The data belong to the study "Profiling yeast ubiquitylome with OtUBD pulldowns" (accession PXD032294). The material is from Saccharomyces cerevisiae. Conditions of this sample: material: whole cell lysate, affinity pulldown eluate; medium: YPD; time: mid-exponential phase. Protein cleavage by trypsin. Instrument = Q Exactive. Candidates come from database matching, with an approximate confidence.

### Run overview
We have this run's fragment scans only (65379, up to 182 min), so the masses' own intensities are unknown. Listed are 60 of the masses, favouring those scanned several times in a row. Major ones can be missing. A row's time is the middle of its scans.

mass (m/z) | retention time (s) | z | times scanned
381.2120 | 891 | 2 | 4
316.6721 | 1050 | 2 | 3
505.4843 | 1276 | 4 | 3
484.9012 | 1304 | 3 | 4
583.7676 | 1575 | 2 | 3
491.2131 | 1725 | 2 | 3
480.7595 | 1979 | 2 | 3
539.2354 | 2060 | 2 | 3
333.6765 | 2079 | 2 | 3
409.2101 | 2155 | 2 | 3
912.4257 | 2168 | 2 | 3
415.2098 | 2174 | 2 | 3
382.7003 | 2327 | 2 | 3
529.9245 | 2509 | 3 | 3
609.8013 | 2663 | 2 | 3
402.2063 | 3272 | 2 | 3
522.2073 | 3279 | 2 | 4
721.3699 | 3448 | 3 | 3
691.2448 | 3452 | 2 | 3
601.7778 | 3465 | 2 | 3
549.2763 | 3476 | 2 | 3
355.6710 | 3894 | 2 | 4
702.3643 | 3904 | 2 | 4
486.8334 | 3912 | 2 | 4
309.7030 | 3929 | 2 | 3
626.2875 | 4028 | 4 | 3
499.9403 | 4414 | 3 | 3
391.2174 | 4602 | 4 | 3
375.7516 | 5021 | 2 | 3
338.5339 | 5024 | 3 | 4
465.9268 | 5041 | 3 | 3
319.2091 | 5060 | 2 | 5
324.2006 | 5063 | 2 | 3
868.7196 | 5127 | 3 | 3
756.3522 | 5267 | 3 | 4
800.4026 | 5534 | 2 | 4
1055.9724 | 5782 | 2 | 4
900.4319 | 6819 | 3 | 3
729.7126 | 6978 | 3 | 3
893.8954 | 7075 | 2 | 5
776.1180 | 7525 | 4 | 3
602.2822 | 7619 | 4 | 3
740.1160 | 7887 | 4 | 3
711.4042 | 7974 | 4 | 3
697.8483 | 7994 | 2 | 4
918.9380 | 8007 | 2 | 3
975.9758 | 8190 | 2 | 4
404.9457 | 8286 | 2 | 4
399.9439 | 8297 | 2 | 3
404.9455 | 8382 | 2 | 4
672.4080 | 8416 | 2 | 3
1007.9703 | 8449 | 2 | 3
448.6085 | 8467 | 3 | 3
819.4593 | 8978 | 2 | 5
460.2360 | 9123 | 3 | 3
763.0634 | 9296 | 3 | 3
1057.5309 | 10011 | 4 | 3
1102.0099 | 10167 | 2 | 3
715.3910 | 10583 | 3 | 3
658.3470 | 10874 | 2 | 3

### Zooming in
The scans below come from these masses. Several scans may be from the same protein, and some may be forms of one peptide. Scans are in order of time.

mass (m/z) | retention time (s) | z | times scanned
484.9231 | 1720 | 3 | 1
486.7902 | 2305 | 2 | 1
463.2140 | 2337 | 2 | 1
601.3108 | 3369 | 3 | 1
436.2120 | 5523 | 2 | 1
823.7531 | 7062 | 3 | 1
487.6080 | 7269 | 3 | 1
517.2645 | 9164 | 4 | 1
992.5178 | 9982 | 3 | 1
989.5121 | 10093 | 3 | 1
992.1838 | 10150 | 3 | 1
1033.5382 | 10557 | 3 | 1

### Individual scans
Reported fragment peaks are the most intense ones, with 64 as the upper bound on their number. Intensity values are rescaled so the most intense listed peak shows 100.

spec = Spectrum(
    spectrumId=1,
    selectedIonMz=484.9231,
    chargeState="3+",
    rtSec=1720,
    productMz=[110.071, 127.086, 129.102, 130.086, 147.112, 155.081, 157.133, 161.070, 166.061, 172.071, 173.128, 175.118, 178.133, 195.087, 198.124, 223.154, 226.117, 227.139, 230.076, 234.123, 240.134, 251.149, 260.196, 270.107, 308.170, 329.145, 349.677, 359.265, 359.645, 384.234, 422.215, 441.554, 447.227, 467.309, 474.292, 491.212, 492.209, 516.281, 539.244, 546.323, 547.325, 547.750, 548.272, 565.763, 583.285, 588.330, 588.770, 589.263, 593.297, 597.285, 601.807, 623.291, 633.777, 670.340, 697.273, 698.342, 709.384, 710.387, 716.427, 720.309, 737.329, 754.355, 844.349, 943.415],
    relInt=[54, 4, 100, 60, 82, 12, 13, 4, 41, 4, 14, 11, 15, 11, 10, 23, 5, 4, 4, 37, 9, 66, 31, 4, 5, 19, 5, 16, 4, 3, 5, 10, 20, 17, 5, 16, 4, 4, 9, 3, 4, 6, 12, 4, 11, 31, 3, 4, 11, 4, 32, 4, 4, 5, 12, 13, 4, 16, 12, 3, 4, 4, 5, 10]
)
Peak assignments: 147.11 -> y1 +K; 260.20 -> y2 +L; 359.27 -> y3 +V; 474.29 -> y4 +D; 588.33 -> y5 +N; 716.43 -> y6 +K; 516.28 -> y9(2+) +SNN; 601.81 -> y11(2+) +GN; 670.34 -> y12(2+) +H; 447.23 -> y12(3+); 251.15 -> b2 +LH; 308.17 -> b3 +G; 422.22 -> b4 +N; 623.29 -> b6 +SN; 737.33 -> b7 +N; 547.75 -> b10(2+) +KND; 597.29 -> b11(2+) +V; 129.10 -> y1-18; 130.09 -> y1-17; 593.30 -> y11-17(2+); 720.31 -> b7-17; 539.24 -> b10-17(2+); 588.77 -> b11-17(2+); 223.15 -> a2; 172.07 -> int GN; 195.09 -> int HG; 230.08 -> int ND; 329.15 -> int NDV; 110.07 -> imm. H
Rank 1: LHGNSNNKNDVLK - high
From: Multisite-specific tRNA:(cytosine-C(5))-methyltransferase (NCL1, P38205)

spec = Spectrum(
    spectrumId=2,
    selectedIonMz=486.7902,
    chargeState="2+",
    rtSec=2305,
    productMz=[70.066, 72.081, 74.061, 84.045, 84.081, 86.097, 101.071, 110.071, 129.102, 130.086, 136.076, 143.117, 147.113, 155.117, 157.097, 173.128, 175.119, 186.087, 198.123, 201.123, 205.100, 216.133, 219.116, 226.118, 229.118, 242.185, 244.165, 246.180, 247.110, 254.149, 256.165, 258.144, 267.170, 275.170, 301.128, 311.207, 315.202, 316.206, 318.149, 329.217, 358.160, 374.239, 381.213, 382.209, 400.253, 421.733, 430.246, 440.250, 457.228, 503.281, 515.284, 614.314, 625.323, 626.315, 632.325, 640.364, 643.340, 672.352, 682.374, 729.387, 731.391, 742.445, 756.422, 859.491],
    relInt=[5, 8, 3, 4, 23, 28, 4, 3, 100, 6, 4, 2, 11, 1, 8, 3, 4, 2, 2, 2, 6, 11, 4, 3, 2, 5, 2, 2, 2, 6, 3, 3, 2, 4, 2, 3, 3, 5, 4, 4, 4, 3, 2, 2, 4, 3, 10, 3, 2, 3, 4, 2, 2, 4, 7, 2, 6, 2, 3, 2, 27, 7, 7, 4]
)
Peak assignments: 147.11 -> y1 +K; 275.17 -> y2 +Q; 374.24 -> y3 +V; 503.28 -> y4 +E; 632.33 -> y5 +E; 731.39 -> y6 +V; 859.49 -> y7 +K; 430.25 -> y7(2+); 242.19 -> b2 +IK; 129.10 -> y1-18; 130.09 -> y1-17; 258.14 -> y2-17; 614.31 -> y5-18; 421.73 -> y7-17(2+); 358.16 -> int VEE; 457.23 -> int VEEV; 72.08 -> imm. V; 84.05 -> imm. E-18; 84.08 -> imm. K-17; 86.10 -> imm. L/I; 101.07 -> imm. Q
Rank 1: IKVEEVQK - high
From: Multisite-specific tRNA:(cytosine-C(5))-methyltransferase (NCL1, P38205)

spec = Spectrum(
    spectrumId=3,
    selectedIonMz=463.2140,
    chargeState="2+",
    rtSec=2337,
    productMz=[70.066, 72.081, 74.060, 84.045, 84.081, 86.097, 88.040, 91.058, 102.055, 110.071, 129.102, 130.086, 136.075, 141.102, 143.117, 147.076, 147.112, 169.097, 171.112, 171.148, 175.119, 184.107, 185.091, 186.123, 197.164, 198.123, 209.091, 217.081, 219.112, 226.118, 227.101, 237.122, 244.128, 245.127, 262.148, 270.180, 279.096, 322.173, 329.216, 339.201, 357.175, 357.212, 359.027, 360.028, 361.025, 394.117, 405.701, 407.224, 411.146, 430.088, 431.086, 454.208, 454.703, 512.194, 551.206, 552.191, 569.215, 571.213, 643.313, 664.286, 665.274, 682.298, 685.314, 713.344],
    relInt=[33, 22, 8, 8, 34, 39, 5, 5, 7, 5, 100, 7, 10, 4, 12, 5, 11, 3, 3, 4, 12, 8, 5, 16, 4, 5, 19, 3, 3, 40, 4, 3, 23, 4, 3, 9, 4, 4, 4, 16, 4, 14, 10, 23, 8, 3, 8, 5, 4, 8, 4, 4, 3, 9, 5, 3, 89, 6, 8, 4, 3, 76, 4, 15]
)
Peak assignments: 175.12 -> y1 +R; 262.15 -> y2 +S; 411.15 -> y3 +C(+45.99); 512.19 -> y4 +T; 569.22 -> y5 +G; 682.30 -> y6 +L; 405.70 -> y7(2+) +K; 244.13 -> b2 +DK; 357.21 -> b3 +L; 394.12 -> y3-17; 551.21 -> y5-18; 552.19 -> y5-17; 665.27 -> y6-17; 226.12 -> b2-18; 227.10 -> b2-17; 339.20 -> b3-18; 88.04 -> a1; 329.22 -> a3; 454.21 -> prec-18(2+); 454.70 -> prec-17(2+); 143.12 -> int LG-28; 171.11 -> int LG; 74.06 -> imm. T; 84.08 -> imm. K-17; 86.10 -> imm. L/I
Rank 1: DKLGTC(+45.99)SR - high
From: T-complex protein 1 subunit epsilon (CCT5, P40413)

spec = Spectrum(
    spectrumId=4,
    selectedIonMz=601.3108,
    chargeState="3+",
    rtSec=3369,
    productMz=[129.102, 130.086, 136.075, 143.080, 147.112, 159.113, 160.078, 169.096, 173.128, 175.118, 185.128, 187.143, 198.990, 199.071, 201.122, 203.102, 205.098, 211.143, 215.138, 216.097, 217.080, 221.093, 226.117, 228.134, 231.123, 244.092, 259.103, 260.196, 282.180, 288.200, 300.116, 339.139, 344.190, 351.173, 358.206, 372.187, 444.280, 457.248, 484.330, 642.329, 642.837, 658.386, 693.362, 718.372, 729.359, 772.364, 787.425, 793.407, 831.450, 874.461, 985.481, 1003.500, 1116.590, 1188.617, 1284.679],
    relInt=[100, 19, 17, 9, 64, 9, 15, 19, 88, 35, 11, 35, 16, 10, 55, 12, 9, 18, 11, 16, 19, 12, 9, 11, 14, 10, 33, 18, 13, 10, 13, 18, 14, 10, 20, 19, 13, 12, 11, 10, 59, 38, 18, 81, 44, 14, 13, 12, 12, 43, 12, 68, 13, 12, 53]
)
Peak assignments: 147.11 -> y1 +K; 658.39 -> y6; 787.43 -> y7 +E; 874.46 -> y8 +S; 1003.50 -> y9 +E; 1116.59 -> y10 +L; 1284.68 -> y12 +PA; 642.84 -> y12(2+); 693.36 -> y13(2+) +T; 201.12 -> b2 +LS; 129.10 -> y1-18; 130.09 -> y1-17; 985.48 -> y9-18; 173.13 -> a2; 169.10 -> int PA; 185.13 -> int AL; 199.07 -> int SE-18; 217.08 -> int SE; 226.12 -> int PQ; 282.18 -> int PAL; 358.21 -> int QTK
Rank 1: LSSETPALESEGPQTKK - high
From: Multisite-specific tRNA:(cytosine-C(5))-methyltransferase (NCL1, P38205)

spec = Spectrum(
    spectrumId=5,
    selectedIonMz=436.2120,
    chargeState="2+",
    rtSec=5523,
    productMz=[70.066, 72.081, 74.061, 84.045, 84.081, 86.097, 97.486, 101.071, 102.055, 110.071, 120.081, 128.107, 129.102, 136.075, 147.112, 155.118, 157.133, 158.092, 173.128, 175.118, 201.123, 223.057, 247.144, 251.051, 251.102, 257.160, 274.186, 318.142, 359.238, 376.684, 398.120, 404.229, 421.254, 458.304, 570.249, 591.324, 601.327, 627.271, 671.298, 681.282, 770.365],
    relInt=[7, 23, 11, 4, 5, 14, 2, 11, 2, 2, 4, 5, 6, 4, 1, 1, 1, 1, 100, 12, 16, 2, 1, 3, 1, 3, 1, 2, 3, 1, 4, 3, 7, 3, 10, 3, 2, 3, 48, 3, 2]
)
Peak assignments: 175.12 -> y1 +R; 274.19 -> y2 +V; 421.25 -> y3 +F; 570.25 -> y4 +C(+45.99); 671.30 -> y5 +T; 770.37 -> y6 +V; 201.12 -> b2 +TV; 158.09 -> y1-17; 257.16 -> y2-17; 404.23 -> y3-17; 376.68 -> y6-18(2+); 74.06 -> a1; 173.13 -> a2; 223.06 -> int TC(+45.99)-28; 247.14 -> int FV; 251.05 -> int TC(+45.99); 398.12 -> int TC(+45.99)F; 72.08 -> imm. V; 120.08 -> imm. F
Rank 1: TVTC(+45.99)FVR - high
From: T-complex protein 1 subunit epsilon (CCT5, P40413)

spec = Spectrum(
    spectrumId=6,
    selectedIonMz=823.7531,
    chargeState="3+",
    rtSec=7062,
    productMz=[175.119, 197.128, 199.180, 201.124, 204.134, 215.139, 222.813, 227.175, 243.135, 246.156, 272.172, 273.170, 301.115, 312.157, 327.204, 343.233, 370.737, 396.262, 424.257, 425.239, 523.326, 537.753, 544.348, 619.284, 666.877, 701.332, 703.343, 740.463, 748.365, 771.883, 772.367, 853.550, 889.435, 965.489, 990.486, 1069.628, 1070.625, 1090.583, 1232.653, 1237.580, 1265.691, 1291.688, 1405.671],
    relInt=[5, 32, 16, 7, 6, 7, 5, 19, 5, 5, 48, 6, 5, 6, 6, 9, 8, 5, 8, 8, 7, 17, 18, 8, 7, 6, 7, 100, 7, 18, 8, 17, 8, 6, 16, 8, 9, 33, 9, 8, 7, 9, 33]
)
Peak assignments: 544.35 -> y6; 740.46 -> y8 +PV; 370.74 -> y8(2+); 853.55 -> y9 +I; 1069.63 -> y11 +SE; 537.75 -> b9(2+); 1237.58 -> b10 +Y; 619.28 -> b10(2+); 201.12 -> y2-17; 327.20 -> int VGGL; 424.26 -> int PVGGL; 523.33 -> int PVGGLV; 1070.63 -> y11 iso1
Rank 1: KDVHFTQM(+15.99)AYYSEIPVGGLVAK - fairly high
From: N-alpha-acetyltransferase NAT5 (NAT5, Q08689)

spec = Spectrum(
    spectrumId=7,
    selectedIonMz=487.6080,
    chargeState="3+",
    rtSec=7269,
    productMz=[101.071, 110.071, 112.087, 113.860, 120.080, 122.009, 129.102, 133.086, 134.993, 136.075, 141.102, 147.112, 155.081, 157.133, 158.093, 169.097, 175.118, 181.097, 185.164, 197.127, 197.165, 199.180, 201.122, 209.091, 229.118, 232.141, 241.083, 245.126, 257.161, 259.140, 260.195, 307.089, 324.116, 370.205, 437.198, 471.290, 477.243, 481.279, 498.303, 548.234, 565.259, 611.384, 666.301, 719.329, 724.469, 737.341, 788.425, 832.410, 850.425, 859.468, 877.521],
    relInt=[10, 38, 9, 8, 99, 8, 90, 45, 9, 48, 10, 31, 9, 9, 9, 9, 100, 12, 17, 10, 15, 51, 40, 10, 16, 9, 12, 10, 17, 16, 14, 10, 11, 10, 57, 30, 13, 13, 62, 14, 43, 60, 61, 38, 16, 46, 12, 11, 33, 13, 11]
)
Peak assignments: 175.12 -> y1 +R; 324.12 -> y2 +C(+45.99); 437.20 -> y3 +L; 565.26 -> y4 +Q; 666.30 -> y5 +T; 737.34 -> y6 +A; 850.43 -> y7 +L; 257.16 -> b2 +KQ; 498.30 -> b4 +QI; 611.38 -> b5 +L; 724.47 -> b6 +L; 158.09 -> y1-17; 307.09 -> y2-17; 548.23 -> y4-17; 719.33 -> y6-18; 832.41 -> y7-18; 120.08 -> b2-18(2+); 481.28 -> b4-17; 370.21 -> int QQI; 101.07 -> imm. Q; 112.09 -> imm. R-17
Rank 1: KQQILLATQLC(+45.99)R - high
From: T-complex protein 1 subunit epsilon (CCT5, P40413)

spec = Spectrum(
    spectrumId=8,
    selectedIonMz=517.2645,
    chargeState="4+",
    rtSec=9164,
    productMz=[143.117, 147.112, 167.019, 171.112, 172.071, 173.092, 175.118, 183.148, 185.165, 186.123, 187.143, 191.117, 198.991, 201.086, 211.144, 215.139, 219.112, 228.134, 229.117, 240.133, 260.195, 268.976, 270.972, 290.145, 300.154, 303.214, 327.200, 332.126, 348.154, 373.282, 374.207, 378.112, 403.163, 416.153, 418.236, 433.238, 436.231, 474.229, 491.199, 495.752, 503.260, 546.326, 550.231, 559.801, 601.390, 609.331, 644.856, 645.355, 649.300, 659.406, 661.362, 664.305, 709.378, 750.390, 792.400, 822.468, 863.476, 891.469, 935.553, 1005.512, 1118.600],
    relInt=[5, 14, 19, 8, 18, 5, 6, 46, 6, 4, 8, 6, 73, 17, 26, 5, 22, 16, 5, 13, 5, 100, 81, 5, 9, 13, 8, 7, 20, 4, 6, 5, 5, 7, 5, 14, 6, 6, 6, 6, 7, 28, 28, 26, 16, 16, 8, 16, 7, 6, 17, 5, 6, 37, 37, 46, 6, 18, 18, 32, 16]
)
Peak assignments: 147.11 -> y1 +K; 303.21 -> y2 +R; 418.24 -> y3 +D; 661.36 -> y5 +DK; 792.40 -> y6 +M; 891.47 -> y7 +V; 1005.51 -> y8 +N; 503.26 -> y8(2+); 1118.60 -> y9 +I; 559.80 -> y9(2+); 609.33 -> y10(2+) +V; 644.86 -> y11(2+) +A; 709.38 -> y12(2+) +E; 219.11 -> b2 +FA; 348.15 -> b3 +E; 550.23 -> b5 +MA; 649.30 -> b6 +V; 750.39 -> y13-17(2+); 191.12 -> a2; 300.15 -> int AVE; 327.20 -> int VIN; 332.13 -> int AEM; 403.16 -> int AEMA
Rank 1: FAEMAVEAVINVMDKDRK - high
From: T-complex protein 1 subunit epsilon (CCT5, P40413)

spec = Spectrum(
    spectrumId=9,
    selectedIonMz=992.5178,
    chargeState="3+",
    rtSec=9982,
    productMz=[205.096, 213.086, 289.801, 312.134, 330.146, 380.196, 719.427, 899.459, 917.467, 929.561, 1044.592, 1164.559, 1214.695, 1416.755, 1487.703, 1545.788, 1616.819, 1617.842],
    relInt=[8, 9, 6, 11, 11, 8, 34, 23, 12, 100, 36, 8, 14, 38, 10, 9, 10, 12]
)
Peak assignments: 719.43 -> y7; 929.56 -> y9 +PI; 1044.59 -> y10 +D; 1214.70 -> y12 +GL; 1416.76 -> y14 +N(+0.98)S; 1545.79 -> y15 +E; 1616.82 -> y16 +A; 205.10 -> b2 +GF; 917.47 -> b9; 899.46 -> b9-18; 213.09 -> int DP; 312.13 -> int PMT-18; 330.15 -> int PMT
Rank 1: GFAQALDTIPMTLAEN(+0.98)SGLDPIGTLSTLK - low; else GFAQALDTIPMTLAENSGLDPIGTLSTLK with an M+1 precursor - very low
Deamidation and a 13C precursor both add about 1 Da.
From: T-complex protein 1 subunit epsilon (CCT5, P40413)

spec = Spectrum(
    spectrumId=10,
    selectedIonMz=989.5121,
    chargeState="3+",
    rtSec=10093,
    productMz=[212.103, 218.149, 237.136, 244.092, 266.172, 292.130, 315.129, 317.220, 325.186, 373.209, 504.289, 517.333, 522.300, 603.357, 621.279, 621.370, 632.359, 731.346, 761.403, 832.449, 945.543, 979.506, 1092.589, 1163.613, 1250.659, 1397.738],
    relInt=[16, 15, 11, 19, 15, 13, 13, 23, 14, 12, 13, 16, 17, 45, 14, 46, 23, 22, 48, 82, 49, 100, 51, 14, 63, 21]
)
Peak assignments: 218.15 -> y2 +AK; 317.22 -> y3 +V; 517.33 -> y5 +SL; 632.36 -> y6 +D; 761.40 -> y7 +E; 979.51 -> y9 +FA; 1092.59 -> y10 +L; 1250.66 -> y12 +SA; 1397.74 -> y13 +F; 522.30 -> b5; 621.37 -> b6 +V; 945.54 -> b9 +PNL; 504.29 -> b5-18; 603.36 -> b6-18; 212.10 -> int PN; 237.14 -> int HV; 244.09 -> int QD; 292.13 -> int YQ; 315.13 -> int QDA; 325.19 -> int PNL
Rank 1: LAHVTVPNLYQDAFFSALFAEDSLVAK - high
From: N-alpha-acetyltransferase NAT5 (NAT5, Q08689)

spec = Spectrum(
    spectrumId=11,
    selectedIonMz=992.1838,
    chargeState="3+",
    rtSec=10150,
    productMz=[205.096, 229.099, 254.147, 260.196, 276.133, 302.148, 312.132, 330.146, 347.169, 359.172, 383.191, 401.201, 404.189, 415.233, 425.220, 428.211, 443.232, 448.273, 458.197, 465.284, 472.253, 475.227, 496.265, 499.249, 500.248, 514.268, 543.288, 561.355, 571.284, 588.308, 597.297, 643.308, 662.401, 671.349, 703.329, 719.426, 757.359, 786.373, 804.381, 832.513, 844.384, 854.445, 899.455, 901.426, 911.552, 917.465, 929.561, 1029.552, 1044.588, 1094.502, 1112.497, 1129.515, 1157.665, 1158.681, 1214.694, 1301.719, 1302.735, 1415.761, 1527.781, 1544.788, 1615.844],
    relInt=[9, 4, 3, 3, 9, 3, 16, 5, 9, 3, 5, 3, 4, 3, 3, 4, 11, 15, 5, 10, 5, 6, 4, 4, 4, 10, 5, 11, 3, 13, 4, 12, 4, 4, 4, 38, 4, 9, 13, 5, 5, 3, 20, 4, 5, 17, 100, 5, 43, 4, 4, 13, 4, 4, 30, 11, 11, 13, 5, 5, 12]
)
Peak assignments: 260.20 -> y2 +LK; 448.27 -> y4 +ST; 561.36 -> y5 +L; 662.40 -> y6 +T; 719.43 -> y7 +G; 832.51 -> y8 +I; 929.56 -> y9 +P; 465.28 -> y9(2+); 1044.59 -> y10 +D; 1157.67 -> y11 +L; 1214.69 -> y12 +G; 1301.72 -> y13 +S; 1415.76 -> y14 +N; 1544.79 -> y15 +E; 1615.84 -> y16 +A; 205.10 -> b2 +GF; 276.13 -> b3 +A; 404.19 -> b4 +Q; 475.23 -> b5 +A; 588.31 -> b6 +L; 703.33 -> b7 +D; 804.38 -> b8 +T; 917.47 -> b9 +I; 911.55 -> y9-18; 1527.78 -> y15-17; 458.20 -> b5-17; 571.28 -> b6-17; 786.37 -> b8-18; 899.46 -> b9-18; 229.10 -> int PM; 330.15 -> int PMT; 347.17 -> int FAQ; 383.19 -> int GLDP; 401.20 -> int ALDT; 428.21 -> int QALD; 443.23 -> int TIPM; 514.27 -> int PMTLA; 643.31 -> int PMTLAE
Rank 1: GFAQALDTIPMTLAENSGLDPIGTLSTLK - high
From: T-complex protein 1 subunit epsilon (CCT5, P40413)

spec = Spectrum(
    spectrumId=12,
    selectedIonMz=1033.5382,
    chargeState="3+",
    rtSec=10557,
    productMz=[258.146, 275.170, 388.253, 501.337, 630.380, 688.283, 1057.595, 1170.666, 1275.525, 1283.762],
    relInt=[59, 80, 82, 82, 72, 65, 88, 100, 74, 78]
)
Peak assignments: 275.17 -> y2 +QK; 388.25 -> y3 +I; 501.34 -> y4 +L; 630.38 -> y5 +E; 1057.60 -> y9; 1170.67 -> y10 +L; 1283.76 -> y11 +L; 688.28 -> b6; 1275.53 -> b13; 258.15 -> y2-17
Rank 1: SQDDEIGDGTTGVVVLASALLDQALELIQK - fairly high
From: T-complex protein 1 subunit epsilon (CCT5, P40413)

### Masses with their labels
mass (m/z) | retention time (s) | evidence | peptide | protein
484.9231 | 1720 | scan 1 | LHGNSNNKNDVLK | NCL1
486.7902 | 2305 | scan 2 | IKVEEVQK | NCL1
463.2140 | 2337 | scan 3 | DKLGTC(+45.99)SR | CCT5
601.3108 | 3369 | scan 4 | LSSETPALESEGPQTKK | NCL1
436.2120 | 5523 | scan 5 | TVTC(+45.99)FVR | CCT5
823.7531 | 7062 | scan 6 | KDVHFTQM(+15.99)AYYSEIPVGGLVAK | NAT5
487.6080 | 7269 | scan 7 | KQQILLATQLC(+45.99)R | CCT5
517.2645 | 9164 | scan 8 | FAEMAVEAVINVMDKDRK | CCT5
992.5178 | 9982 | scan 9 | GFAQALDTIPMTLAEN(+0.98)SGLDPIGTLSTLK (uncertain) | CCT5
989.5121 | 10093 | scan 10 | LAHVTVPNLYQDAFFSALFAEDSLVAK | NAT5
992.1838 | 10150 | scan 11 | GFAQALDTIPMTLAENSGLDPIGTLSTLK | CCT5
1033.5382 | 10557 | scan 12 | SQDDEIGDGTTGVVVLASALLDQALELIQK | CCT5

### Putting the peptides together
- Scans 1, 2 and 4: 3 peptides of Multisite-specific tRNA:(cytosine-C(5))-methyltransferase (NCL1, P38205). These scans cover residues 238-250 and 422-446 of its 684 residues.
- Scans 3, 5, 7, 8, 9, 11 and 12: 6 peptides of T-complex protein 1 subunit epsilon (CCT5, P40413). These scans cover residues 110-139, 200-217, 372-379, 403-409, 471-499 and 535-546 of its 562 residues.
- Scans 6 and 10: 2 peptides of N-alpha-acetyltransferase NAT5 (NAT5, Q08689). These scans cover residues 22-48 and 56-77 of its 176 residues.